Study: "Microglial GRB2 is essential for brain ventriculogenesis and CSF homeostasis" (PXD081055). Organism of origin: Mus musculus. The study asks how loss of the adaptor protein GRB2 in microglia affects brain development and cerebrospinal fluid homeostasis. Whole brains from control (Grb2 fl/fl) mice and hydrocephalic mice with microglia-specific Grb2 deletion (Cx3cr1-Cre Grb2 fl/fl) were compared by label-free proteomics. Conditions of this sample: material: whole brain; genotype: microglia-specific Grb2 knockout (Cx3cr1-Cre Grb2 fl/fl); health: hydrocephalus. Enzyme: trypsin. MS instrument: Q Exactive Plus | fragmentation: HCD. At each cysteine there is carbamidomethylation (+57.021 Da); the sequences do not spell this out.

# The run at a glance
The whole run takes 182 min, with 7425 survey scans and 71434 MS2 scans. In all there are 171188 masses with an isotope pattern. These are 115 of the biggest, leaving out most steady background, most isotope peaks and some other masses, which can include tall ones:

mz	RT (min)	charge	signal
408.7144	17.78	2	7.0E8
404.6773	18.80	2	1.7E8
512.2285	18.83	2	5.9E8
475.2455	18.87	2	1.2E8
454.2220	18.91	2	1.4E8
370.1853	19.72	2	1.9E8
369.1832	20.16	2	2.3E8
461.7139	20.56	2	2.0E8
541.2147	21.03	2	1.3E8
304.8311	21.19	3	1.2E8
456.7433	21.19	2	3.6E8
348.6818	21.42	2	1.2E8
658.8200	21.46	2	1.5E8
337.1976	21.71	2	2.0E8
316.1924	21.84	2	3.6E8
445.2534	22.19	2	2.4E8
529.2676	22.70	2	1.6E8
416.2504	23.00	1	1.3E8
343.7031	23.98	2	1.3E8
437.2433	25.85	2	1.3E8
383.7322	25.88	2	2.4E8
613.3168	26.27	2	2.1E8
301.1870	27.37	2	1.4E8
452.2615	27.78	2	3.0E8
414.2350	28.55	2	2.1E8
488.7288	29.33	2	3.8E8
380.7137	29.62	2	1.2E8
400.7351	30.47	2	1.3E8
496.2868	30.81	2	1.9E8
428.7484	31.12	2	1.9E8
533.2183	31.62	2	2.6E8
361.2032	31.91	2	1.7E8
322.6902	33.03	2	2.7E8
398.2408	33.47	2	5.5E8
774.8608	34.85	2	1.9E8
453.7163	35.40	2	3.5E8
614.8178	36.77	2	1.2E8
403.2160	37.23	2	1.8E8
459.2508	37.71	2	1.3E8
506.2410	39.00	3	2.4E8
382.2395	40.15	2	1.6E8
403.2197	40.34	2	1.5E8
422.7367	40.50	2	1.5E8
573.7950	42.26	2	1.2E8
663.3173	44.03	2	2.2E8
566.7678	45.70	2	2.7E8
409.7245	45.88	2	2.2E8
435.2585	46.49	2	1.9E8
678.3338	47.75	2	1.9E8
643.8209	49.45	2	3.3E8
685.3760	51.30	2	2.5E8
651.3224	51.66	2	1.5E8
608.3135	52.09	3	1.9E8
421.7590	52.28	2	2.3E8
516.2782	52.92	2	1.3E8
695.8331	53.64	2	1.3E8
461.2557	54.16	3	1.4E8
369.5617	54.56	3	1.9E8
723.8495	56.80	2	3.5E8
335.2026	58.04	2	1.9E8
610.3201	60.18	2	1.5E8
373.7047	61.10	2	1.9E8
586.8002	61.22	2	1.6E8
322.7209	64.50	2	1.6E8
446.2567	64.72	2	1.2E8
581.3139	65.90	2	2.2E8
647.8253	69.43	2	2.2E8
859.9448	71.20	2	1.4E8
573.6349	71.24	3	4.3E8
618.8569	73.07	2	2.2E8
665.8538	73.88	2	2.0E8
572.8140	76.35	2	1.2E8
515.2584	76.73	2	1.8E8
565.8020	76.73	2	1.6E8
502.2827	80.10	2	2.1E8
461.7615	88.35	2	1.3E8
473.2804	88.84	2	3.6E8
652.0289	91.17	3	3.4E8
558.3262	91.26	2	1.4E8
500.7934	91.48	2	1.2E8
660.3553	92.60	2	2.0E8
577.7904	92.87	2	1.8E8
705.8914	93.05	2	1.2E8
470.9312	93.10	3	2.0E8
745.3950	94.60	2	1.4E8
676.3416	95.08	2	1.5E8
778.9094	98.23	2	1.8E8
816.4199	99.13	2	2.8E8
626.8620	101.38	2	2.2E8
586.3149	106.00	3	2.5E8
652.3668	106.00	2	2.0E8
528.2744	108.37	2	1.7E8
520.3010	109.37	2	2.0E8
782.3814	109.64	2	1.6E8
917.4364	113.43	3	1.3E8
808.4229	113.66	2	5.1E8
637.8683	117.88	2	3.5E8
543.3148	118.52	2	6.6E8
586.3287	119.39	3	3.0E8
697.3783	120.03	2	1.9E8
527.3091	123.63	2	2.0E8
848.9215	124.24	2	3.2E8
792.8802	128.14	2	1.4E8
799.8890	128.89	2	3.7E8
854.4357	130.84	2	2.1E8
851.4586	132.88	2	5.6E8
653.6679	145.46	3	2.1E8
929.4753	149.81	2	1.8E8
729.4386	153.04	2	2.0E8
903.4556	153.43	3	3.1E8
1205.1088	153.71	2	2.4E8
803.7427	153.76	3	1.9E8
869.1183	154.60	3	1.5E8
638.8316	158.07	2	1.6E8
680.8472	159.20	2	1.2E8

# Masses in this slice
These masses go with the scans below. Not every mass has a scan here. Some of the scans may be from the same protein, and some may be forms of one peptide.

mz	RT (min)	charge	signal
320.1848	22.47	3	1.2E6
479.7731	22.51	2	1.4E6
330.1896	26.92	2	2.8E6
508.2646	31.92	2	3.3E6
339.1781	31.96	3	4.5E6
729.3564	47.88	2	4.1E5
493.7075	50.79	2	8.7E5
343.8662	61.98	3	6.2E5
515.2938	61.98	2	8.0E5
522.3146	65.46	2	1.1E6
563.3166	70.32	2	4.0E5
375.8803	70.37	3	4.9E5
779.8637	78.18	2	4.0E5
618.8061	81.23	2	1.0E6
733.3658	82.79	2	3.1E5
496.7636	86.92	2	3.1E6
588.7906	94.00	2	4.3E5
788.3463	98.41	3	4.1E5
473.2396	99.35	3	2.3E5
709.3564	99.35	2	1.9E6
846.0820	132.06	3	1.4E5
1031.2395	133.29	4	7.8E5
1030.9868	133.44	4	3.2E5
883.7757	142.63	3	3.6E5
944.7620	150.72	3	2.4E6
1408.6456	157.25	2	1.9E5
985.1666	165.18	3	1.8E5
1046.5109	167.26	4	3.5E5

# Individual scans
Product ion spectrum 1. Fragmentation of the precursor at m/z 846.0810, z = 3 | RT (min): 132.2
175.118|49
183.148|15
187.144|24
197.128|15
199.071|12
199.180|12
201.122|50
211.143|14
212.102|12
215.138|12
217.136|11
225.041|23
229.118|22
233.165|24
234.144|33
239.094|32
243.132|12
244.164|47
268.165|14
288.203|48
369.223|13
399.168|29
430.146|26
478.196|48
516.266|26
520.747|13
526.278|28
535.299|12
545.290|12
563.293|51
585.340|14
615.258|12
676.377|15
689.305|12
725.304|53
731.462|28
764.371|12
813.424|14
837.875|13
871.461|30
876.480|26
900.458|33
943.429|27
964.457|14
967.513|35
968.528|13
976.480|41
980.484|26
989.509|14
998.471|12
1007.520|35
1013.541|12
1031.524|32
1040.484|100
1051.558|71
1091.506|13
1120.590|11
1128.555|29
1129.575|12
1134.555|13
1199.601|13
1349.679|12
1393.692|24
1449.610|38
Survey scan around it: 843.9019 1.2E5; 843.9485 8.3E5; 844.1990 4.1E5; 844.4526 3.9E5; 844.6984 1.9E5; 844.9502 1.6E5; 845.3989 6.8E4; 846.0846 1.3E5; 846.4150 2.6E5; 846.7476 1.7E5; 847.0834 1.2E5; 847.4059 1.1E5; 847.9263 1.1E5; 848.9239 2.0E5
Proposed peptide: AALPSHVVTMLDNFPTNLHPM[Oxidation]SQ
Match confidence: high
From: Citrate synthase, mitochondrial (Cs, Q9CZU6)
Assignments: y4 = 478.196 | y5 = 615.258 | y8 = 943.429 | y9 = 1040.484 | y9^2 = 520.747 | y17^2 = 980.484 | b7 = 676.377 | b9 = 876.480 | b10 = 1007.520 | b13 = 1349.679 | y9-CH4SO = 976.480 | b10-H2O = 989.509 | internal-PTNLH = 563.293

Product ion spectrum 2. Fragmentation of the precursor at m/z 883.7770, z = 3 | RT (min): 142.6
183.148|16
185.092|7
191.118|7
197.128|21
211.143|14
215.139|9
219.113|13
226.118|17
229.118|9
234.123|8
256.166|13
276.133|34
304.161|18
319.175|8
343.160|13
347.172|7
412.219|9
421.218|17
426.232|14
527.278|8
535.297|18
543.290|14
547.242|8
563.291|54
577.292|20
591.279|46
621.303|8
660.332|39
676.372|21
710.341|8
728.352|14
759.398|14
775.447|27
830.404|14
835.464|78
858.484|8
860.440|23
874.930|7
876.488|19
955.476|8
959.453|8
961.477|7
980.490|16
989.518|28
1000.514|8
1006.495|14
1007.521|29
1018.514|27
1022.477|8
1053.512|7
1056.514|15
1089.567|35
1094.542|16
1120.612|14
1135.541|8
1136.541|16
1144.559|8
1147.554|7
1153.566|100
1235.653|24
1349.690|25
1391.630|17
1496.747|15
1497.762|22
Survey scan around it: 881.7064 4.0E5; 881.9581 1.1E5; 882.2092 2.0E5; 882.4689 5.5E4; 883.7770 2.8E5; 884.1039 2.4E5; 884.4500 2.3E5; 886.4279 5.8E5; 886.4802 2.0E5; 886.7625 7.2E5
Relative to scan 1, this peptide measures about 113.09 Da heavier. Recurring here: that scan's b7, b9, b10 and b13. Shifted by that mass, divided by the ion's charge: scan 1's y4 to 591.279 (y5 here), y5 to 728.352 (y6 here), y8 to 1056.514 (y9 here), y9 to 1153.566 (y10 here), y9^2 to 577.292 (y10^2 here).
Proposed peptide: AALPSHVVTMLDNFPTNLHPM[Oxidation]SQL
Match confidence: very high
From: Citrate synthase, mitochondrial (Cs, Q9CZU6)
Assignments: y5 = 591.279 | y6 = 728.352 | y7^2 = 421.218 | y8 = 955.476 | y9 = 1056.514 | y10 = 1153.566 | y10^2 = 577.292 | b3 = 256.166 | b7 = 676.372 | b8 = 775.447 | b9 = 876.488 | b10 = 1007.521 | b11 = 1120.612 | b12 = 1235.653 | b13 = 1349.690 | b14 = 1496.747 | b18^2 = 961.477 | y6-H2O = 710.341 | y10-CH4SO = 1089.567 | y10-H2O = 1135.541 | y10-NH3 = 1136.541 | b9-H2O = 858.484 | b10-H2O = 989.518 | internal-LP-CO = 183.148 | internal-PS = 185.092 | internal-LP = 211.143 | internal-LD = 229.118 | internal-LDN = 343.160 | internal-PTNL = 426.232 | internal-PTNLH = 563.291 | b14 13C = 1497.762

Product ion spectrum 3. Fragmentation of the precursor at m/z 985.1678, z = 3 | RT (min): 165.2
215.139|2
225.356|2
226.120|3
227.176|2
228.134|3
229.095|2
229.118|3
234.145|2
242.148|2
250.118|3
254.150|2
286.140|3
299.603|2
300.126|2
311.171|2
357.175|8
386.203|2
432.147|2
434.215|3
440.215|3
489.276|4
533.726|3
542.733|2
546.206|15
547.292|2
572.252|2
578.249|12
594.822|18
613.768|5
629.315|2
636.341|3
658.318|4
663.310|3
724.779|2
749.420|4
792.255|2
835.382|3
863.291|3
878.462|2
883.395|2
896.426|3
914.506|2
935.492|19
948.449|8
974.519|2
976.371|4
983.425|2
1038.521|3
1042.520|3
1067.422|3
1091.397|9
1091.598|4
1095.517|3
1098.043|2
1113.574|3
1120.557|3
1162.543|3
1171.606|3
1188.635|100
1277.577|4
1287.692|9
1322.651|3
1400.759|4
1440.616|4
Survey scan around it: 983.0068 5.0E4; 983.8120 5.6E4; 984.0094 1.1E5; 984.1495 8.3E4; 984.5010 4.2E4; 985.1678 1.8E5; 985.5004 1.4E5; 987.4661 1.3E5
Proposed peptide: ENEDGPQNTVAAVDLLVPGVGELFGGSLR
Match confidence: high
From: Asparaginyl-tRNA synthetase (Nars2, Q8BGV0)
Assignments: y5 = 489.276 | y6 = 636.341 | y7 = 749.420 | y8 = 878.462 | y9 = 935.492 | y11 = 1091.598 | y12 = 1188.635 | y12^2 = 594.822 | y13 = 1287.692 | b14 = 1440.616 | y12-NH3 = 1171.606 | b10-NH3 = 1067.422 | internal-LL = 227.176 | internal-DL = 229.118 | internal-VAA = 242.148 | internal-VPG = 254.150 | internal-AVD = 286.140 | internal-PGVG = 311.171 | internal-AAVD = 357.175 | internal-NTVA = 386.203 | internal-PGVGE = 440.215

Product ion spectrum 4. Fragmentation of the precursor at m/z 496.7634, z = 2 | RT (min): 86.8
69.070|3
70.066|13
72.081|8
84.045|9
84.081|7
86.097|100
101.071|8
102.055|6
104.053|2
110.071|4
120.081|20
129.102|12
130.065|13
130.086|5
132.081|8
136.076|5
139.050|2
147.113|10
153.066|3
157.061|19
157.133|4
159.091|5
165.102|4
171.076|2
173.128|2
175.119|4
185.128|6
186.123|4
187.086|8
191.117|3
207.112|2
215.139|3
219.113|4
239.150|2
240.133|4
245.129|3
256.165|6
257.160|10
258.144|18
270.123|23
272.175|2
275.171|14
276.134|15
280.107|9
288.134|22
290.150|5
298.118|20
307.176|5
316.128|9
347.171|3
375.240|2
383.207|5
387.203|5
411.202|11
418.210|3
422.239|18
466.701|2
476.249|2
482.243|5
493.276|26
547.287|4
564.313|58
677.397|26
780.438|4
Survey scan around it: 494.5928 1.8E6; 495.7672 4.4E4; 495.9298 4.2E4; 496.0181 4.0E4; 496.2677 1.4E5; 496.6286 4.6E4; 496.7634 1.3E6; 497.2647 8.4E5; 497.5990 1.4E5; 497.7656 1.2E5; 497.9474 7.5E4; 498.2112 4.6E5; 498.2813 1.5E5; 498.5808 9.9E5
Proposed peptide: EWIAAFQK
Match confidence: very high
From: ArfGAP with dual PH domains 1 (Adap1, E9PY16)
Assignments: y1 = 147.113 | y2 = 275.171 | y3 = 422.239 | y4 = 493.276 | y5 = 564.313 | y6 = 677.397 | b2 = 316.128 | y1-H2O = 129.102 | y1-NH3 = 130.086 | y2-H2O = 257.160 | y2-NH3 = 258.144 | y4-NH3 = 476.249 | y5-NH3 = 547.287 | b2-H2O = 298.118 | b3-H2O = 411.202 | b4-H2O = 482.243 | a1 = 102.055 | a2 = 288.134 | internal-IA-CO = 157.133 | internal-IA = 185.128 | internal-AF-CO = 191.117 | internal-AF = 219.113 | internal-IAA = 256.165 | internal-FQ = 276.134 | internal-AAF = 290.150 | internal-AFQ = 347.171 | internal-AAFQ = 418.210 | imm(E-H2O) = 84.045 | imm(K-NH3) = 84.081 | imm(L/I) = 86.097 | imm(Q) = 101.071 | imm(F) = 120.081 | imm(W) = 159.091

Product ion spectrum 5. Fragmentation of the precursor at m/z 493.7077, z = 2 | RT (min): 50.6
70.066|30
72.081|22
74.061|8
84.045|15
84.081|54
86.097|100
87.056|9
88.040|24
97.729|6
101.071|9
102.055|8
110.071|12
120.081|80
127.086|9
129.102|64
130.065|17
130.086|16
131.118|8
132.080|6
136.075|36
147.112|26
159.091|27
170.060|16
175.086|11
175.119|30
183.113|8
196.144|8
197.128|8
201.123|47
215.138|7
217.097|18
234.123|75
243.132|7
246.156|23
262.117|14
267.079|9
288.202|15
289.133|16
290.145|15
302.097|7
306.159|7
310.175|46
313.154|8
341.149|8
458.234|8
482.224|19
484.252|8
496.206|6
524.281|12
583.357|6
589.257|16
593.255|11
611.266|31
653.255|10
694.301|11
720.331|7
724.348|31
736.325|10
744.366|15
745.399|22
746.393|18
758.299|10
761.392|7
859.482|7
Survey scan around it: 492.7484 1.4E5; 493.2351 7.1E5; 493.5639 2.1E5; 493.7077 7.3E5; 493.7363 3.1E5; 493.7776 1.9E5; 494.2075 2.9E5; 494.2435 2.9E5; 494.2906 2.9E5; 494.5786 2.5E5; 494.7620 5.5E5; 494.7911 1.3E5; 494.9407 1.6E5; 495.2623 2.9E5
Proposed peptide: WFTM[Oxidation]DDR
Match confidence: low
From: ArfGAP with dual PH domains 1 (Adap1, E9PY16), if the peptide is right
Assignments: y1 = 175.119 | y2 = 290.145 | y5 = 653.255 | y5-CH4SO = 589.257 | y6-CH4SO = 736.325 | a2 = 306.159 | imm(T) = 74.061 | imm(D) = 88.040 | imm(F) = 120.081 | imm(W) = 159.091

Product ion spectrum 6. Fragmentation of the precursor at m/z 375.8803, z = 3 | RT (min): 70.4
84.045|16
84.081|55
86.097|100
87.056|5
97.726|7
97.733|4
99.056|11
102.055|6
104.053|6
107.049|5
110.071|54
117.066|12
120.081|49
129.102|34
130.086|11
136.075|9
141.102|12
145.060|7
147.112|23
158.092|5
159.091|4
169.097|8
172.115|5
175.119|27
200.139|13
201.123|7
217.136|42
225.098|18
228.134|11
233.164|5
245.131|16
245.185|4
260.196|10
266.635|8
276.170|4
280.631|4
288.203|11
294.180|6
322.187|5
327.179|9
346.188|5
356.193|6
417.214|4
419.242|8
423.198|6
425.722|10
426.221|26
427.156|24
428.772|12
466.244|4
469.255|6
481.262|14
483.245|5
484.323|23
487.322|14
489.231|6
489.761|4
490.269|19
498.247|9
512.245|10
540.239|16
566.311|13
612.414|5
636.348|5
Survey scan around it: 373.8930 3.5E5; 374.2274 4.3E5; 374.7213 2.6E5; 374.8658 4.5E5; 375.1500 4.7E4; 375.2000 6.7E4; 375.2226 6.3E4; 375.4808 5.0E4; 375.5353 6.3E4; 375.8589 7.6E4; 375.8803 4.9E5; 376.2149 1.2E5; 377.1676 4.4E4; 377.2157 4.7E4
Proposed peptide: SHSDIVNLIK
Match confidence: very high
From: Membrane-associated guanylate kinase, WW and PDZ domain-containing protein 1 (Magi1, Q6RHR9)
Assignments: y1 = 147.112 | y2 = 260.196 | y4 = 487.322 | b2 = 225.098 | b4 = 427.156 | b5 = 540.239 | y1-H2O = 129.102 | y1-NH3 = 130.086 | b9-H2O^2 = 481.262 | a5 = 512.245 | imm(K-NH3) = 84.081 | imm(L/I) = 86.097 | imm(N) = 87.056 | imm(H) = 110.071

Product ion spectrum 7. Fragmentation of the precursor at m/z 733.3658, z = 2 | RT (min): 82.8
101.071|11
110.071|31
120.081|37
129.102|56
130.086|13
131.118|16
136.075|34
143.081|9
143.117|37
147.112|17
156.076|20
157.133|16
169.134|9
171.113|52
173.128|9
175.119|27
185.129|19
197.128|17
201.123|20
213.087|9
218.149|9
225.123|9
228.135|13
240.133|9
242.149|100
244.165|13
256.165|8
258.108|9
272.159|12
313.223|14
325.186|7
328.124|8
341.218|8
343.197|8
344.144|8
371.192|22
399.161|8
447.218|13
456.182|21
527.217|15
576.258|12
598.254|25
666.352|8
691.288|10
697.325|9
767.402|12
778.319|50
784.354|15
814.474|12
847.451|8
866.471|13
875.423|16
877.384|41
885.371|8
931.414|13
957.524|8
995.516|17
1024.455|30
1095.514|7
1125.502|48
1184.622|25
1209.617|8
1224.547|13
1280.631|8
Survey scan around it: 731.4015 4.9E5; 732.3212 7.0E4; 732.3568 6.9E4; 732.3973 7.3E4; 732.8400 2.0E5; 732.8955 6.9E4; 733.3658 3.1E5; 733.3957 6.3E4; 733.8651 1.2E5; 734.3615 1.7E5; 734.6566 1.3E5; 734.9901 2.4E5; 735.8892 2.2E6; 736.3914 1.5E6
Proposed peptide: GLAVTFVSDENDAK
Match confidence: very high
From: ATP-dependent RNA helicase DDX39A (Ddx39a, Q8VDW0)
Assignments: y1 = 147.112 | y2 = 218.149 | y4 = 447.218 | y5 = 576.258 | y6 = 691.288 | y7 = 778.319 | y8 = 877.384 | y9 = 1024.455 | y10 = 1125.502 | b2 = 171.113 | b3 = 242.149 | b4 = 341.218 | y1-H2O = 129.102 | y1-NH3 = 130.086 | y2-NH3 = 201.123 | a2 = 143.117 | a4 = 313.223 | internal-AVT = 272.159 | imm(F) = 120.081
Likely also present: ALADVEVTYTVQR/2 at m/z 732.89, with y1 = 175.119 | b2 = 185.129 | b3 = 256.165 | b4 = 371.192 | y5 = 666.352 | y6 = 767.402 | y7 = 866.471 | y8 = 995.516

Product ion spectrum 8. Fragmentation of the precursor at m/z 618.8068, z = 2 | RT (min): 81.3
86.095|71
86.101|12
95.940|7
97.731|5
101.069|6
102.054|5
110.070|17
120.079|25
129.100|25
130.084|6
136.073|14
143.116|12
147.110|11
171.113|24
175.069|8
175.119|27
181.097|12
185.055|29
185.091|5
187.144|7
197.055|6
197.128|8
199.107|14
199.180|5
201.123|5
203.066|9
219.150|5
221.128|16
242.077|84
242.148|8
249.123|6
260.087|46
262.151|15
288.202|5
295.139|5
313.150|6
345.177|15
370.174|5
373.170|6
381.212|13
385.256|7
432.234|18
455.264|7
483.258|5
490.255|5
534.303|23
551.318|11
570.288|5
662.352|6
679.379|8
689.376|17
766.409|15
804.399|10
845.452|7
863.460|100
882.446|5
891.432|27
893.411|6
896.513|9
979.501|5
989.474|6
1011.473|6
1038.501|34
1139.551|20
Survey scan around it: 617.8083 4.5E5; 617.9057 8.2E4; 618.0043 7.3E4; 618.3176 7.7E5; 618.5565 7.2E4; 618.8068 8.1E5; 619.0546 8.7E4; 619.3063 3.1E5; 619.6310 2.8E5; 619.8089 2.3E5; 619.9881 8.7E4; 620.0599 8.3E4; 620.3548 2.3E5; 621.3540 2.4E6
Proposed peptide: PTFSDCQLLR
Match confidence: very high
From: ArfGAP with dual PH domains 1 (Adap1, E9PY16)
Assignments: y1 = 175.119 | y2 = 288.202 | y5 = 689.376 | y6 = 804.399 | y7 = 891.432 | y8 = 1038.501 | y9 = 1139.551 | b2 = 199.107 | b2-H2O = 181.097 | a2 = 171.113 | imm(L/I) = 86.095 | imm(Q) = 101.069 | imm(F) = 120.079

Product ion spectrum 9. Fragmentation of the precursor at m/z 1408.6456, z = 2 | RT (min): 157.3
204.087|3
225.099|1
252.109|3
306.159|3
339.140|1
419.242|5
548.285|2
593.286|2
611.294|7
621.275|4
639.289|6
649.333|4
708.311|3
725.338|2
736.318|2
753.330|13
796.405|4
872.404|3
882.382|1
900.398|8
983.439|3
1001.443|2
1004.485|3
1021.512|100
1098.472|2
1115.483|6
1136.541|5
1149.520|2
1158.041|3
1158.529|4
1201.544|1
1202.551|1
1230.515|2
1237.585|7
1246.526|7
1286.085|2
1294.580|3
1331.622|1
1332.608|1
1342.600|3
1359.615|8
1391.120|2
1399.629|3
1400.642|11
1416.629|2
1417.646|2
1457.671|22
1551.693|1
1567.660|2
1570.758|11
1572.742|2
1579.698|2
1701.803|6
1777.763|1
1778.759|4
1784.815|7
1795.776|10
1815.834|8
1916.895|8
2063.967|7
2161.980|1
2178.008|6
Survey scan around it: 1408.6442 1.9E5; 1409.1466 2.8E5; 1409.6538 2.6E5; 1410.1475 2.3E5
Proposed peptide: LDWSHNFTNMLGYTDPQFTELMR
Match confidence: very high
From: Citrate synthase, mitochondrial (Cs, Q9CZU6)
Assignments: y2 = 306.159 | y3 = 419.242 | y4 = 548.285 | y5 = 649.333 | y6 = 796.405 | y8 = 1021.512 | y9 = 1136.541 | y10 = 1237.585 | y11 = 1400.642 | y12 = 1457.671 | y13 = 1570.758 | y14 = 1701.803 | y15 = 1815.834 | y16 = 1916.895 | y17 = 2063.967 | y18 = 2178.008 | y19^2 = 1158.041 | y20^2 = 1201.544 | y21^2 = 1294.580 | b5 = 639.289 | b6 = 753.330 | b7 = 900.398 | b8 = 1001.443 | b9 = 1115.483 | b10 = 1246.526 | b11 = 1359.615 | b12 = 1416.629 | b13 = 1579.698 | b15 = 1795.776 | y8-NH3 = 1004.485 | y19-NH3^2 = 1149.520 | y21-NH3^2 = 1286.085 | b5-H2O = 621.275 | b7-H2O = 882.382 | b8-H2O = 983.439 | b9-NH3 = 1098.472 | b11-NH3 = 1342.600 | b15-H2O = 1777.763 | b15-NH3 = 1778.759 | a5 = 611.294 | a6 = 725.338 | a7 = 872.404 | a11 = 1331.622 | a13 = 1551.693 | prec-H2O^2 = 1399.629 | internal-SH = 225.099 | internal-HN = 252.109 | internal-SHN = 339.140

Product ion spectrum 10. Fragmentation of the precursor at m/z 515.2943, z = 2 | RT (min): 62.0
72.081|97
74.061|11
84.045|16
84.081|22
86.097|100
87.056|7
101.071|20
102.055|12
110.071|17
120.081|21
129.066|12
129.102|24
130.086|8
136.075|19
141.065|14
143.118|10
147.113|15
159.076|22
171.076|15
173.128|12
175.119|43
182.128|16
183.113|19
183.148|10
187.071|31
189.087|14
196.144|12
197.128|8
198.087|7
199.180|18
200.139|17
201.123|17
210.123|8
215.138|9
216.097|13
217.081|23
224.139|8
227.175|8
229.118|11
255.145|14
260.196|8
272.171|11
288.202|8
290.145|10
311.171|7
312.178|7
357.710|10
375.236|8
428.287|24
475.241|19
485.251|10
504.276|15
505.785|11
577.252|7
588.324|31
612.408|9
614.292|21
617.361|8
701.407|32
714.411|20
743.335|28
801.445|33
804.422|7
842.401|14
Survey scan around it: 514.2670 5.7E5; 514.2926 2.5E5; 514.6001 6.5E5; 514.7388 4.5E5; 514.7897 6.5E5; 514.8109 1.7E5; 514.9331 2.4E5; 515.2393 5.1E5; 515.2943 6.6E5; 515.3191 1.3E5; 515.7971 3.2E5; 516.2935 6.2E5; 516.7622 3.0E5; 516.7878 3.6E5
Proposed peptide: GASLLLYHR
Match confidence: very high
From: SLIT-ROBO Rho GTPase-activating protein 3 (Srgap3, Q812A2) (or a close relative)
Assignments: y1 = 175.119 | y2 = 312.178 | y3 = 475.241 | y4 = 588.324 | y5 = 701.407 | b2 = 129.066 | b3 = 216.097 | b3-H2O = 198.087 | b4-H2O = 311.171 | a2 = 101.071 | imm(L/I) = 86.097 | imm(H) = 110.071 | imm(Y) = 136.075

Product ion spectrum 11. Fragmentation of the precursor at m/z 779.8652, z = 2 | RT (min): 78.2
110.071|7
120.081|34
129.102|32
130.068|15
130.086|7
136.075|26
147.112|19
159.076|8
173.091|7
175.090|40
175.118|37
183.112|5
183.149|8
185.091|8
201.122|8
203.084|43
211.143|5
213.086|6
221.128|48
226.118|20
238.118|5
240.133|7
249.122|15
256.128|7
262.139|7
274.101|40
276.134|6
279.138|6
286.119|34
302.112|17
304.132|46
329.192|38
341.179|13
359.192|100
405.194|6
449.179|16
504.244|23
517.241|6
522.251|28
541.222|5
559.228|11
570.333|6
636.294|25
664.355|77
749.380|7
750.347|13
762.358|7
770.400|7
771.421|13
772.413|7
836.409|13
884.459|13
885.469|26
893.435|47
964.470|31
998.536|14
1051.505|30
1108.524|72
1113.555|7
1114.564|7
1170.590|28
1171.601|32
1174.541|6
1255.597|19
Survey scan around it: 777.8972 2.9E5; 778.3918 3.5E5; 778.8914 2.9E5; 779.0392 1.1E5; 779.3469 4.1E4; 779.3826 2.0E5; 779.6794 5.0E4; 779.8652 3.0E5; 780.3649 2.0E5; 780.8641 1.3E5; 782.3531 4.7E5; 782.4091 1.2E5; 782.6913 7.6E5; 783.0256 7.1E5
Proposed peptide: MATFGSAGSINYPDK
Match confidence: very high
From: SLIT-ROBO Rho GTPase-activating protein 3 (Srgap3, Q812A2)
Assignments: y1 = 147.112 | y2 = 262.139 | y3 = 359.192 | y4 = 522.251 | y5 = 636.294 | y6 = 749.380 | y7 = 836.409 | y8 = 893.435 | y9 = 964.470 | y10 = 1051.505 | y11 = 1108.524 | y12 = 1255.597 | b2 = 203.084 | b3 = 304.132 | y1-H2O = 129.102 | y1-NH3 = 130.086 | y3-H2O = 341.179 | y4-H2O = 504.244 | b3-H2O = 286.119 | a2 = 175.090 | a3 = 276.134 | internal-AT = 173.091 | internal-SI-H2O = 183.112 | internal-PD-CO = 185.091 | internal-SI = 201.122 | internal-PD = 213.086 | internal-TF-CO = 221.128 | internal-TF = 249.122 | imm(F) = 120.081 | imm(Y) = 136.075
Likely also present: TGDLGDINAEQLPGR/2 at m/z 778.39, with b2 = 159.076 | y1 = 175.118 | b3 = 274.101 | y3 = 329.192 | y5 = 570.333 | y8 = 884.459

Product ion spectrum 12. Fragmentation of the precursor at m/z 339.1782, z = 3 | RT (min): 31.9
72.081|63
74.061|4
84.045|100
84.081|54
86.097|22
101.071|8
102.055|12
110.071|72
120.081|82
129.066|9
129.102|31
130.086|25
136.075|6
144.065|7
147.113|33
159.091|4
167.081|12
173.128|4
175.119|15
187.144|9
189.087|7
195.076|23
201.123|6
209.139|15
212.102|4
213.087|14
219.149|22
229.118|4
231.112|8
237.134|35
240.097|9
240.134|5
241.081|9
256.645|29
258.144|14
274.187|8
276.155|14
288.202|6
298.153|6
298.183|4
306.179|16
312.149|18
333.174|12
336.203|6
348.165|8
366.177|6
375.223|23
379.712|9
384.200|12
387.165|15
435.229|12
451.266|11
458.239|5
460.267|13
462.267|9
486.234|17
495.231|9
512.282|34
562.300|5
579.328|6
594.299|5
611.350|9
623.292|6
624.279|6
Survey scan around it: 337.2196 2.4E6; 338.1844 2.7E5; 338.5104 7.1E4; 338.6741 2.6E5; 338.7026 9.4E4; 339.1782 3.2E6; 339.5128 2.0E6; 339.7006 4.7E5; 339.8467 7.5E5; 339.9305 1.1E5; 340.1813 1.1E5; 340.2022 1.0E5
Proposed peptide: QEFVHVEK
Match confidence: very high
From: ArfGAP with dual PH domains 1 (Adap1, E9PY16)
Assignments: y1 = 147.113 | y1^2 = 74.061 | y2 = 276.155 | y3 = 375.223 | y4 = 512.282 | y4^2 = 256.645 | y5 = 611.350 | y5^2 = 306.179 | y6^2 = 379.712 | y1-H2O = 129.102 | y1-NH3 = 130.086 | y2-H2O = 258.144 | y7-H2O^2 = 435.229 | b2-H2O = 240.097 | b2-NH3 = 241.081 | b3-H2O = 387.165 | b4-H2O = 486.234 | b5-H2O = 623.292 | b5-NH3 = 624.279 | b5-H2O^2 = 312.149 | a1 = 101.071 | prec-H2O^3 = 333.174 | internal-VE-CO = 201.123 | internal-VH-CO = 209.139 | internal-VE = 229.118 | internal-VH = 237.134 | internal-VHV = 336.203 | internal-HVE-H2O = 348.165 | internal-HVE = 366.177 | internal-FVH = 384.200 | imm(V) = 72.081 | imm(E-H2O) = 84.045 | imm(K-NH3) = 84.081 | imm(E) = 102.055 | imm(H) = 110.071 | imm(F) = 120.081

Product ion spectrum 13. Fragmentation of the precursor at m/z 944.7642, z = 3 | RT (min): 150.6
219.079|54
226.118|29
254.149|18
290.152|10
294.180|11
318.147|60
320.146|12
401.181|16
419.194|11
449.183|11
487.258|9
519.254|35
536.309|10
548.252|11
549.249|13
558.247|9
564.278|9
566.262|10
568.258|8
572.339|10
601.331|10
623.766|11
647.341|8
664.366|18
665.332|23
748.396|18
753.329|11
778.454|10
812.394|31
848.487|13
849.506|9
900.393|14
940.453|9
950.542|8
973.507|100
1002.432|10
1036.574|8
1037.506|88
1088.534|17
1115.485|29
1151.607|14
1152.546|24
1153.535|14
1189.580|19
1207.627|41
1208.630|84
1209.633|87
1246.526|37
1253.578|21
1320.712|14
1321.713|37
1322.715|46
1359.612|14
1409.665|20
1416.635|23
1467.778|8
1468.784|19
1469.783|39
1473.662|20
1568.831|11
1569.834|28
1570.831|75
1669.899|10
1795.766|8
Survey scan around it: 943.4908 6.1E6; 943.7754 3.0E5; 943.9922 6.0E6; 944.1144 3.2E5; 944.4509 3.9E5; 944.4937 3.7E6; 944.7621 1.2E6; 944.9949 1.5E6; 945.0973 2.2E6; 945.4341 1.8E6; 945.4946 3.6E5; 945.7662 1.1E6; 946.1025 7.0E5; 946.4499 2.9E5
Against scan 9, this peptide measures about 15.99 Da heavier. Recurring here: that scan's b6, b7, b9, b10, b11, b12 and b15. Shifted by that mass: scan 9's y4 to 564.278, y5 to 665.332, y6 to 812.394, y8 to 1037.506, y10 to 1253.578.
Proposed peptide: LDWSHNFTNMLGYTDPQFTELM[Oxidation]R
Match confidence: very high
From: Citrate synthase, mitochondrial (Cs, Q9CZU6)
Assignments: y4 = 564.278 | y5 = 665.332 | y6 = 812.394 | y7 = 940.453 | y8 = 1037.506 | y8^2 = 519.254 | y10 = 1253.578 | y12 = 1473.662 | b5^2 = 320.146 | b6 = 753.329 | b7 = 900.393 | b9 = 1115.485 | b9^2 = 558.247 | b10 = 1246.526 | b10^2 = 623.766 | b11 = 1359.612 | b12 = 1416.635 | b15 = 1795.766 | y5-CH4SO = 601.331 | y6-CH4SO = 748.396 | y8-CH4SO = 973.507 | y8-CH4SO^2 = 487.258 | y9-CH4SO = 1088.534 | y9-NH3^2 = 568.258 | y10-CH4SO = 1189.580 | y12-CH4SO = 1409.665 | b17-NH3^2 = 1002.432

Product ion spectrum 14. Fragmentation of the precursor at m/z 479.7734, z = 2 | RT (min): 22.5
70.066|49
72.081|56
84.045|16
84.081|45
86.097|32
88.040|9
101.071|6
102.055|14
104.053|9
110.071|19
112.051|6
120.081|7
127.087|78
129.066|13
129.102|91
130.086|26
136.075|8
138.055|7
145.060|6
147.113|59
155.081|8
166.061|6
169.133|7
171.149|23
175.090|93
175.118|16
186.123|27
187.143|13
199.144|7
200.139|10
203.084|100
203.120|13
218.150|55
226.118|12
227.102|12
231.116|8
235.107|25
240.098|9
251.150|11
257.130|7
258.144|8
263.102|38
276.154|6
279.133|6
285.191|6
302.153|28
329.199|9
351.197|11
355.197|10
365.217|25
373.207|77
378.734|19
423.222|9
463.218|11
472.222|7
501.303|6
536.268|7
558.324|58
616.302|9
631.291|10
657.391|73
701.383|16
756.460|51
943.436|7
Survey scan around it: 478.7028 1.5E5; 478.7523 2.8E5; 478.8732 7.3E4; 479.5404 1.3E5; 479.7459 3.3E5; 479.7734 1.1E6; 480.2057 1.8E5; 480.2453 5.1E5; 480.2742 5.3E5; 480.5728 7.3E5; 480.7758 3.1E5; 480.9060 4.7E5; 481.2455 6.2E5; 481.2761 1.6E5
Proposed peptide: AMVVGKPEK
Match confidence: very high
From: Haloacid dehalogenase-like hydrolase domain-containing protein 2 (Hdhd2, Q3UGR5)
Assignments: y1 = 147.113 | y2 = 276.154 | y3 = 373.207 | y4 = 501.303 | y5 = 558.324 | y6 = 657.391 | y6^2 = 329.199 | y7 = 756.460 | y7^2 = 378.734 | b2 = 203.084 | b3 = 302.153 | y1-H2O = 129.102 | y1-NH3 = 130.086 | y2-H2O = 258.144 | y3-H2O = 355.197 | a2 = 175.090 | internal-VV-CO = 171.149 | internal-GK = 186.123 | internal-VV = 199.144 | internal-MV-CO = 203.120 | internal-PE = 227.102 | internal-MV = 231.116 | internal-VGK = 285.191 | imm(P) = 70.066 | imm(V) = 72.081 | imm(E-H2O) = 84.045 | imm(K-NH3) = 84.081 | imm(E) = 102.055 | imm(M) = 104.053

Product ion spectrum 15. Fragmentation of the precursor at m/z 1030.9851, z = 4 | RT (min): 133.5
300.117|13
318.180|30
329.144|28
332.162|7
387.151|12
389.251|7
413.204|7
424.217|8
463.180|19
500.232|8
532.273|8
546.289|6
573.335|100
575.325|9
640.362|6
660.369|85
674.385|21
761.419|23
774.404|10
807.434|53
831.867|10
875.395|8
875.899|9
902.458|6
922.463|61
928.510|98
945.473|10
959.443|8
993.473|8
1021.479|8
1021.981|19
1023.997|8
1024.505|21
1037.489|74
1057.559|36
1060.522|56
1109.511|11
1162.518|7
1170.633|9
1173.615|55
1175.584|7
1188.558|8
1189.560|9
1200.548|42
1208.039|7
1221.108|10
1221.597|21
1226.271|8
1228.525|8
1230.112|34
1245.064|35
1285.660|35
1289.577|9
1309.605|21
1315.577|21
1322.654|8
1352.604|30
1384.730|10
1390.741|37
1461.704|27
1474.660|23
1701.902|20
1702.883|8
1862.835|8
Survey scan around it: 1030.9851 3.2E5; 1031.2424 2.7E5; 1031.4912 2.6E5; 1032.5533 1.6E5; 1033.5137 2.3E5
Proposed peptide: VKEFGISPSDIPFSQGGGSRPDLSPSYDYDDFSPSITR
Match confidence: high
From: Isoform 1 of Kinesin-like protein KIF2A (Kif2a, P28740-1)
Assignments: y3 = 389.251 | y5 = 573.335 | y6 = 660.369 | y7 = 807.434 | y8 = 922.463 | y9 = 1037.489 | y10 = 1200.548 | y11 = 1315.577 | y14^2 = 831.867 | y15^2 = 875.395 | y16 = 1862.835 | y23^2 = 1245.064 | y25^2 = 1352.604 | y27^2 = 1474.660 | b6 = 674.385 | b7 = 761.419 | b10 = 1060.522 | b11 = 1173.615 | b18^2 = 902.458 | b24^2 = 1230.112 | y22-NH3^2 = 1208.039 | b24-H2O^2 = 1221.108 | b24-NH3^2 = 1221.597 | internal-PSD = 300.117 | internal-FGI = 318.180 | internal-PFS = 332.162 | internal-SPSD = 387.151 | internal-PSDI = 413.204 | internal-PSYD = 463.180 | y15^2 13C = 875.899

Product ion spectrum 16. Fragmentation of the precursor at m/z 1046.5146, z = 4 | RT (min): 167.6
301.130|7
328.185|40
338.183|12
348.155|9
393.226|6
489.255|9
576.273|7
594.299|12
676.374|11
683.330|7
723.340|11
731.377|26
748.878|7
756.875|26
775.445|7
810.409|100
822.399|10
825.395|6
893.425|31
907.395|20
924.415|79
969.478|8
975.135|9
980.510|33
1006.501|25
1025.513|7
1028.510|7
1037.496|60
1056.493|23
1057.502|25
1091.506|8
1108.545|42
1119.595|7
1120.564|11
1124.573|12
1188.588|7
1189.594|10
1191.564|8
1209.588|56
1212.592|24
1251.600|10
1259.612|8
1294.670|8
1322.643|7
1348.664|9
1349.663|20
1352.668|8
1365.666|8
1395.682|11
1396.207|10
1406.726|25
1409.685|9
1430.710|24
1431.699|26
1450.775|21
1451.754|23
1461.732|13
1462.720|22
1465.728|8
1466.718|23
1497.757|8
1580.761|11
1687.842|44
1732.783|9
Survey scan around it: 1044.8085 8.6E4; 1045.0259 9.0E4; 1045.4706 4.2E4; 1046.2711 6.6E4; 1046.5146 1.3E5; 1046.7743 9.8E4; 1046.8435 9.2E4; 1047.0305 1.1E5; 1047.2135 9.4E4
Proposed peptide: AALPSHVVTM[Oxidation]LDNFPTN[Deamidated]LHPMSQLSAAITALNSESNFAR
Match confidence: low
Other candidates: AALPSHVVTM[Oxidation]LDNFPTNLHPMSQLSAAITALNSESNFAR with an M+1 precursor, very low; AALPSHVVTM[Oxidation]LDNFPTNLHPMSQ[Deamidated]LSAAITALNSESNFAR, very low
From: Citrate synthase, mitochondrial (Cs, Q9CZU6), if the peptide is right
Assignments for the leading candidate: y3 = 393.226 | y5 = 594.299 | y6 = 723.340 | y8 = 924.415 | y9 = 1037.496 | y10 = 1108.545 | y11 = 1209.588 | y26^2 = 1409.685 | y27^2 = 1466.718 | y29^2 = 1580.761 | b7 = 676.374 | b8 = 775.445 | b13 = 1365.666 | b14^2 = 756.875 | b26^2 = 1395.682 | y4-H2O = 489.255 | y8-NH3 = 907.395 | y10-NH3 = 1091.506 | y11-H2O = 1191.564 | b13-NH3 = 1348.664 | b23-NH3^2 = 1251.600

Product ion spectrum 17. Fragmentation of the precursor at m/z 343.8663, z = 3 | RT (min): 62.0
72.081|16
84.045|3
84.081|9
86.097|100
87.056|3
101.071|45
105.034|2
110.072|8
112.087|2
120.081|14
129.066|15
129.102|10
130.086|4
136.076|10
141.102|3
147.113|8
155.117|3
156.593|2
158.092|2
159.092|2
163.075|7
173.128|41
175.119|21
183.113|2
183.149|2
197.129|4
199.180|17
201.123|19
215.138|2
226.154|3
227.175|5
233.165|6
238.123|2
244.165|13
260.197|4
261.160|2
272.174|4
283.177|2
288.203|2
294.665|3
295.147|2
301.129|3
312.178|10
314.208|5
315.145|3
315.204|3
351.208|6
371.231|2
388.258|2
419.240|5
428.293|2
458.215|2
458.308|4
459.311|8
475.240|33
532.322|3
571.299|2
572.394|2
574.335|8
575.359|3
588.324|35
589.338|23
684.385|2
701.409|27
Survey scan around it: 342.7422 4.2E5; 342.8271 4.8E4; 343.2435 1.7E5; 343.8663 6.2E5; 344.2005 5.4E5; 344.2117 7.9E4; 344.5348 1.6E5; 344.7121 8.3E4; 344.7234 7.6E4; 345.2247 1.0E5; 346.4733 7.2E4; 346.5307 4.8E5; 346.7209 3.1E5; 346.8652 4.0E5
The same neutral mass as scan 10, at another charge and at about the same time. Recurring here: that scan's b2, y1, y2, y3, y4 and y5.
Proposed peptide: GASLLLYHR
Match confidence: very high
From: SLIT-ROBO Rho GTPase-activating protein 3 (Srgap3, Q812A2) (or a close relative)
Assignments: y1 = 175.119 | y2 = 312.178 | y2^2 = 156.593 | y3 = 475.240 | y3^2 = 238.123 | y4 = 588.324 | y4^2 = 294.665 | y5 = 701.409 | y5^2 = 351.208 | b2 = 129.066 | y1-NH3 = 158.092 | y3-NH3 = 458.215 | y4-NH3 = 571.299 | y5-NH3 = 684.385 | a2 = 101.071 | internal-SL-CO = 173.128 | internal-SL-H2O = 183.113 | internal-LL-CO = 199.180 | internal-SL = 201.123 | internal-LL = 227.175 | internal-YH = 301.129 | internal-SLL = 314.208 | imm(L/I) = 86.097 | imm(H) = 110.072 | imm(R-NH3) = 112.087 | imm(Y) = 136.076

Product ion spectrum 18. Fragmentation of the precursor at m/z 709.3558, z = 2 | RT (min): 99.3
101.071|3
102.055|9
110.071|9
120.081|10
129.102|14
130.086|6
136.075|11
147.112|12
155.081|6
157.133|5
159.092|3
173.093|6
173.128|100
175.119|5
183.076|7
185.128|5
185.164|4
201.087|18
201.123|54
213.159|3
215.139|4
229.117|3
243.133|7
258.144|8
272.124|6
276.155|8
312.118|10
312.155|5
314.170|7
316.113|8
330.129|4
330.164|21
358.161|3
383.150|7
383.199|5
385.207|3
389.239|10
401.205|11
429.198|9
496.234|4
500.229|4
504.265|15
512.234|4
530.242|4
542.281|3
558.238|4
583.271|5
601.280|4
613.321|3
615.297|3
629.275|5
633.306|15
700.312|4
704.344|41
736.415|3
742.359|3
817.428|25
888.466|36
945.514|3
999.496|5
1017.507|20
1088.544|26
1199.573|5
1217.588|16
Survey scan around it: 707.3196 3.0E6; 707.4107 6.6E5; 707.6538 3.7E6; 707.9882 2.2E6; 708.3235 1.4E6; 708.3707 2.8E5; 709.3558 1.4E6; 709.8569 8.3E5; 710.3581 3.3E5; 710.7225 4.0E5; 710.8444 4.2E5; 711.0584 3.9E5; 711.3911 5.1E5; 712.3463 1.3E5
Proposed peptide: SLEAEALAEDIEK
Match confidence: very high
From: SLIT-ROBO Rho GTPase-activating protein 3 (Srgap3, Q812A2)
Assignments: y1 = 147.112 | y2 = 276.155 | y3 = 389.239 | y4 = 504.265 | y5 = 633.306 | y6 = 704.344 | y7 = 817.428 | y8 = 888.466 | y9 = 1017.507 | y10 = 1088.544 | y11 = 1217.588 | b2 = 201.123 | b3 = 330.164 | b4 = 401.205 | b5 = 530.242 | b6 = 601.280 | y1-H2O = 129.102 | y1-NH3 = 130.086 | y2-H2O = 258.144 | y5-H2O = 615.297 | y9-H2O = 999.496 | y11-H2O = 1199.573 | b3-H2O = 312.155 | b5-H2O = 512.234 | b6-H2O = 583.271 | a2 = 173.128 | internal-AL-CO = 157.133 | internal-EA-CO = 173.093 | internal-EA-H2O = 183.076 | internal-AL = 185.128 | internal-EA = 201.087 | internal-LE-CO = 215.139 | internal-DI = 229.117 | internal-LE = 243.133 | internal-AEA = 272.124 | internal-EAE-H2O = 312.118 | internal-LEA = 314.170 | internal-AED = 316.113 | internal-EAE = 330.129 | internal-EDI = 358.161 | internal-AEAL = 385.207 | internal-LAED = 429.198 | imm(E) = 102.055

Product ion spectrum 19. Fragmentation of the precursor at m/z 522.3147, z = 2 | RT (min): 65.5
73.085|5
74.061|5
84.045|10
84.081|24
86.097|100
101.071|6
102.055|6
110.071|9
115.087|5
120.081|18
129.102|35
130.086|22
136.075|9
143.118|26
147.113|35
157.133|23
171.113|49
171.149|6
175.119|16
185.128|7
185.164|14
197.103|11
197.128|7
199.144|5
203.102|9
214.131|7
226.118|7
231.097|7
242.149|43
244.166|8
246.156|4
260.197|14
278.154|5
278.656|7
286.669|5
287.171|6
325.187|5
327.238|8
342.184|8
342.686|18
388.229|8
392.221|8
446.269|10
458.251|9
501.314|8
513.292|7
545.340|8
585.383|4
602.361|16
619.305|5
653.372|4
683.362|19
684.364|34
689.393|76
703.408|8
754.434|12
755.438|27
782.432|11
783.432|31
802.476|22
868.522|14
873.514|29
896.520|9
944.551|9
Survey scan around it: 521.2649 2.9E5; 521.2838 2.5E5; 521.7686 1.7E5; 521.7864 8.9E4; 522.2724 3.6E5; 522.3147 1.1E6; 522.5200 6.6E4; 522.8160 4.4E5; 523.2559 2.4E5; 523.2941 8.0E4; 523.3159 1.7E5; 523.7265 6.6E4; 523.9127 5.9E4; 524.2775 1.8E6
Proposed peptide: VAAISTIVNR
Match confidence: very high
From: Calcium-independent phospholipase A2-gamma (Pnpla8, Q8K1N1)
Assignments: y1 = 175.119 | y3 = 388.229 | y4 = 501.314 | y5 = 602.361 | y6 = 689.393 | y7 = 802.476 | y8 = 873.514 | y9 = 944.551 | b2 = 171.113 | b3 = 242.149 | a2 = 143.118 | internal-AI-CO = 157.133 | internal-AI = 185.128 | imm(T) = 74.061 | imm(L/I) = 86.097

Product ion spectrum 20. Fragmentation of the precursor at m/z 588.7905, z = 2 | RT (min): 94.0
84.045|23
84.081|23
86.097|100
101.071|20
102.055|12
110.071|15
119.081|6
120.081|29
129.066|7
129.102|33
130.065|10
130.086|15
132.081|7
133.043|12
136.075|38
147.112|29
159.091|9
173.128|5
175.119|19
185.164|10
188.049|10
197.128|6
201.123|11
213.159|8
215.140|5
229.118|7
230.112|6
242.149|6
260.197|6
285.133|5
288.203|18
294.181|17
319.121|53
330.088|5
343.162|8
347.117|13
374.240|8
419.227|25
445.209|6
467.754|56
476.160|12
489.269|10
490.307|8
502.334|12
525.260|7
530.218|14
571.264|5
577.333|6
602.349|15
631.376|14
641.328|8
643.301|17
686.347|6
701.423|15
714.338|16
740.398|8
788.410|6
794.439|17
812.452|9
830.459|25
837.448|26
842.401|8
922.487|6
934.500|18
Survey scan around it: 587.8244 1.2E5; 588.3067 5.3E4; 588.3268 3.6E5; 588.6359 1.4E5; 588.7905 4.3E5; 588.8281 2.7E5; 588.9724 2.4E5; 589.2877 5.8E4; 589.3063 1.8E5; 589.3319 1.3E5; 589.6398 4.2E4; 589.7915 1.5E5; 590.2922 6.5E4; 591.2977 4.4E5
Proposed peptide: CWEVIDNIK
Match confidence: very high
From: FSD1-like protein (Fsd1l, Q8BYN5)
Assignments: y1 = 147.112 | y2 = 260.197 | y3 = 374.240 | y4 = 489.269 | y5 = 602.349 | y6 = 701.423 | y7 = 830.459 | b2 = 347.117 | b3 = 476.160 | y1-H2O = 129.102 | y1-NH3 = 130.086 | y7-H2O = 812.452 | a1 = 133.043 | a2 = 319.121 | internal-IDN = 343.162 | imm(E-H2O) = 84.045 | imm(K-NH3) = 84.081 | imm(L/I) = 86.097 | imm(E) = 102.055 | imm(W) = 159.091
Likely also present: DREELAQQYETILR/3 at m/z 588.64, with y1 = 175.119 | y2 = 288.203 | y4 = 502.334 | b4 = 530.218 | y5 = 631.376 | b5 = 643.301 | b6 = 714.338 | y6 = 794.439 | b7 = 842.401

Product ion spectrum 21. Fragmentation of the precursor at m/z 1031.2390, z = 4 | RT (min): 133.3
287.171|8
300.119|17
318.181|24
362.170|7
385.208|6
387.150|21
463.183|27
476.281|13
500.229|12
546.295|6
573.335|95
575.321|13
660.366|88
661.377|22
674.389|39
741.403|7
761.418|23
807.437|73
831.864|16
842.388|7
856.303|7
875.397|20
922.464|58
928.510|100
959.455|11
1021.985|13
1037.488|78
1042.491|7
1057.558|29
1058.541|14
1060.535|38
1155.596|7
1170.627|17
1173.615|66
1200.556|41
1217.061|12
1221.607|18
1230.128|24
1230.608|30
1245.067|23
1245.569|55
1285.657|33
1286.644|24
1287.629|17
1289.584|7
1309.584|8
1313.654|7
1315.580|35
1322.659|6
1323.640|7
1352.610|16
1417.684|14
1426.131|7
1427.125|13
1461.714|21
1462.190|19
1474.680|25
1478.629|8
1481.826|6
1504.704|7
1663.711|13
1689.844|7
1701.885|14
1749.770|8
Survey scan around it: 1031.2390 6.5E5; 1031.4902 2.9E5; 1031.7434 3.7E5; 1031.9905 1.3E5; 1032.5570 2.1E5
Proposed peptide: VKEFGISPSDIPFSQGGGSRPDLSPSYDYDDFSPSITR with an M+1 precursor
Match confidence: very low
Other candidates: VKEFGISPSDIPFSQ[Deamidated]GGGSRPDLSPSYDYDDFSPSITR, very low
From: Isoform 1 of Kinesin-like protein KIF2A (Kif2a, P28740-1), if the peptide is right
Assignments for the leading candidate: y4 = 476.281 | y5 = 573.335 | y5^2 = 287.171 | y6 = 660.366 | y7 = 807.437 | y8 = 922.464 | y9 = 1037.488 | y10 = 1200.556 | y11 = 1315.580 | y12 = 1478.629 | y14^2 = 831.864 | y15 = 1749.770 | y15^2 = 875.397 | y23^2 = 1245.067 | y25^2 = 1352.610 | y26^2 = 1426.131 | y27^2 = 1474.680 | b6 = 674.389 | b7 = 761.418 | b10 = 1060.535 | b11 = 1173.615 | b16 = 1689.844 | b24^2 = 1230.128 | b11-H2O = 1155.596 | b24-NH3^2 = 1221.607 | b26-NH3^2 = 1313.654 | internal-PSD = 300.119 | internal-FGI = 318.181 | internal-ISPS = 385.208 | internal-SPSD = 387.150 | internal-PSYD = 463.183 | y23^2 13C = 1245.569

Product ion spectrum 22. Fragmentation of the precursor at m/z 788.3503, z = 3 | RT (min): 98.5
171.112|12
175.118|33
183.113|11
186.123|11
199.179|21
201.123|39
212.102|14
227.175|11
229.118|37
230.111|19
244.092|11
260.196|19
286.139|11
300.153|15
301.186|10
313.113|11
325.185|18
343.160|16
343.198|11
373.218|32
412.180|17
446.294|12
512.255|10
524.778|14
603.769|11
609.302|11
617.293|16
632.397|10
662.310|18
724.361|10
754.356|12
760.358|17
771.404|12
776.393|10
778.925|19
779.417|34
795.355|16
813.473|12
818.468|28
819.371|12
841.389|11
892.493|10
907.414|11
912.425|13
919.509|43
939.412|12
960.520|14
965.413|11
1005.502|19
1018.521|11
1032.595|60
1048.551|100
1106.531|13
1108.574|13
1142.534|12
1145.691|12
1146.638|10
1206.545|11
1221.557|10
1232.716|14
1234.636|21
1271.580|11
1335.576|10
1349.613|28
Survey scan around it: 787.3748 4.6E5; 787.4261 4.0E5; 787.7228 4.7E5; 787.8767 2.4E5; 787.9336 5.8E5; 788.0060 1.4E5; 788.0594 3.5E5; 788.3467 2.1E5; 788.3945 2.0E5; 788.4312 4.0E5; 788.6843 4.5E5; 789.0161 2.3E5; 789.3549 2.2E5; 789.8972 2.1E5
Proposed peptide: LDAWDEAQVEFM[Oxidation]ASHGNEAAR
Match confidence: very high
From: ArfGAP with dual PH domains 1 (Adap1, E9PY16)
Assignments: y1 = 175.118 | y6 = 617.293 | y7 = 754.356 | y8 = 841.389 | y9 = 912.425 | y11^2 = 603.769 | y12 = 1335.576 | y17^2 = 939.412 | b2 = 229.118 | b3 = 300.153 | y11-CH4SO = 1142.534 | y12-CH4SO = 1271.580 | a2 = 201.123

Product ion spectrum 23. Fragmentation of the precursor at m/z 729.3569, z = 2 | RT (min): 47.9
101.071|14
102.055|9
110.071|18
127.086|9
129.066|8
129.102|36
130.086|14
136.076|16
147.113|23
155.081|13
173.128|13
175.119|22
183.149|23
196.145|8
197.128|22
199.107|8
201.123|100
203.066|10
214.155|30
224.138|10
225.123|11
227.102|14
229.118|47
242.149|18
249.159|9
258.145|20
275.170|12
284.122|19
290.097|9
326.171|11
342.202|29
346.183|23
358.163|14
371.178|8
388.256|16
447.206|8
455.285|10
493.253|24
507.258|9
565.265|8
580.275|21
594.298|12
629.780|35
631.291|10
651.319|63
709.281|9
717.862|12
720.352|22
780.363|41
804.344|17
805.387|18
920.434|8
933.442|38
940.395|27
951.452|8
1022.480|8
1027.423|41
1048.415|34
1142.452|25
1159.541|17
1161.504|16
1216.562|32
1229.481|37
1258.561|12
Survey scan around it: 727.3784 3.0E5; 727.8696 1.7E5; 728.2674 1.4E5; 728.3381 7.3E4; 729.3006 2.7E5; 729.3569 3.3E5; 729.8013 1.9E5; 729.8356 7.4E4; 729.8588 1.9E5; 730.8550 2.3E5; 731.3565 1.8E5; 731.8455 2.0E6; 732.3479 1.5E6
Proposed peptide: QLGPEGACQQLEK
Match confidence: high
From: TP53-binding protein 1 (Tp53bp1, P70399)
Assignments: y1 = 147.113 | y6 = 805.387 | y8 = 933.442 | y10 = 1159.541 | y10^2 = 580.275 | y11 = 1216.562 | b2 = 242.149 | y1-H2O = 129.102 | y1-NH3 = 130.086 | y2-H2O = 258.145 | b2-H2O = 224.138 | b2-NH3 = 225.123 | b5-H2O = 507.258 | b6-NH3 = 565.265 | a1 = 101.071 | a2 = 214.155 | prec-H2O^2 = 720.352 | internal-GPE = 284.122 | imm(E) = 102.055
Likely also present: DLSDSCEGTFGGGR/2 at m/z 729.30, with y1 = 175.119 | b2 = 229.118 | y4 = 346.183 | y5 = 493.253 | y6 = 594.298 | y7 = 651.319 | y8 = 780.363 | y9 = 940.395 | y10 = 1027.423 | y11 = 1142.452 | y12 = 1229.481

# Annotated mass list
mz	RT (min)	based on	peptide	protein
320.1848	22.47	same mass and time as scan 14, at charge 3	AMVVGKPEK	Hdhd2
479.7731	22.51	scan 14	AMVVGKPEK	Hdhd2
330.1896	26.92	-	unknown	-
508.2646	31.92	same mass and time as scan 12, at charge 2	QEFVHVEK	Adap1
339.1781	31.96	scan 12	QEFVHVEK	Adap1
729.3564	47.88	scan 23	QLGPEGACQQLEK	Tp53bp1
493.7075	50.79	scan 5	WFTM[Oxidation]DDR (uncertain)	Adap1, if the peptide is right
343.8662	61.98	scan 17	GASLLLYHR	Srgap3 (or a close relative)
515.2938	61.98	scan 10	GASLLLYHR	Srgap3 (or a close relative)
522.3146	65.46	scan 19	VAAISTIVNR	Pnpla8
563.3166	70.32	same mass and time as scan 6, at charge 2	SHSDIVNLIK	Magi1
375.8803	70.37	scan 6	SHSDIVNLIK	Magi1
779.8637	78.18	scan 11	MATFGSAGSINYPDK	Srgap3
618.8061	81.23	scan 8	PTFSDCQLLR	Adap1
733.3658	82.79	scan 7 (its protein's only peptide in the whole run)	GLAVTFVSDENDAK	Ddx39a (rests on one peptide)
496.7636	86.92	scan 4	EWIAAFQK	Adap1
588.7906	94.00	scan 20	CWEVIDNIK	Fsd1l
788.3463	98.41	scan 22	LDAWDEAQVEFM[Oxidation]ASHGNEAAR	Adap1
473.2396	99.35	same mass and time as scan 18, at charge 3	SLEAEALAEDIEK	Srgap3
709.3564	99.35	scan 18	SLEAEALAEDIEK	Srgap3
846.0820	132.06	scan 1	AALPSHVVTMLDNFPTNLHPM[Oxidation]SQ	Cs
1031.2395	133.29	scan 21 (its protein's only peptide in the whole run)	VKEFGISPSDIPFSQGGGSRPDLSPSYDYDDFSPSITR with an M+1 precursor (only a guess)	Kif2a, if the peptide is right (rests on one peptide)
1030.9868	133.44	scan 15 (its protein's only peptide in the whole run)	VKEFGISPSDIPFSQGGGSRPDLSPSYDYDDFSPSITR	Kif2a (rests on one peptide)
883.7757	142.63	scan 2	AALPSHVVTMLDNFPTNLHPM[Oxidation]SQL	Cs
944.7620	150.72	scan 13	LDWSHNFTNMLGYTDPQFTELM[Oxidation]R	Cs
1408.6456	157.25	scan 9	LDWSHNFTNMLGYTDPQFTELMR	Cs
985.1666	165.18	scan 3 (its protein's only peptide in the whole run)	ENEDGPQNTVAAVDLLVPGVGELFGGSLR	Nars2 (rests on one peptide)
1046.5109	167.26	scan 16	AALPSHVVTM[Oxidation]LDNFPTN[Deamidated]LHPMSQLSAAITALNSESNFAR (uncertain)	Cs, if the peptide is right

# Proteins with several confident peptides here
- Scans 1, 2, 9 and 13: 3 peptides of Citrate synthase, mitochondrial (Cs, Q9CZU6). These scans cover residues 145-168 and 234-256 of its 464 residues. Scan 16 may belong here too.
- Scans 4, 8, 12 and 22: 4 peptides of ArfGAP with dual PH domains 1 (Adap1, E9PY16). These scans cover residues 62-82, 96-105, 116-123 and 346-353 of its 374 residues. Scan 5 may belong here too.
- Scans 10, 11, 17 and 18: 3 peptides of SLIT-ROBO Rho GTPase-activating protein 3 (Srgap3, Q812A2). These scans cover residues 768-776, 914-928 and 954-966 of its 1099 residues. 1 of the peptides could also come from a close relative.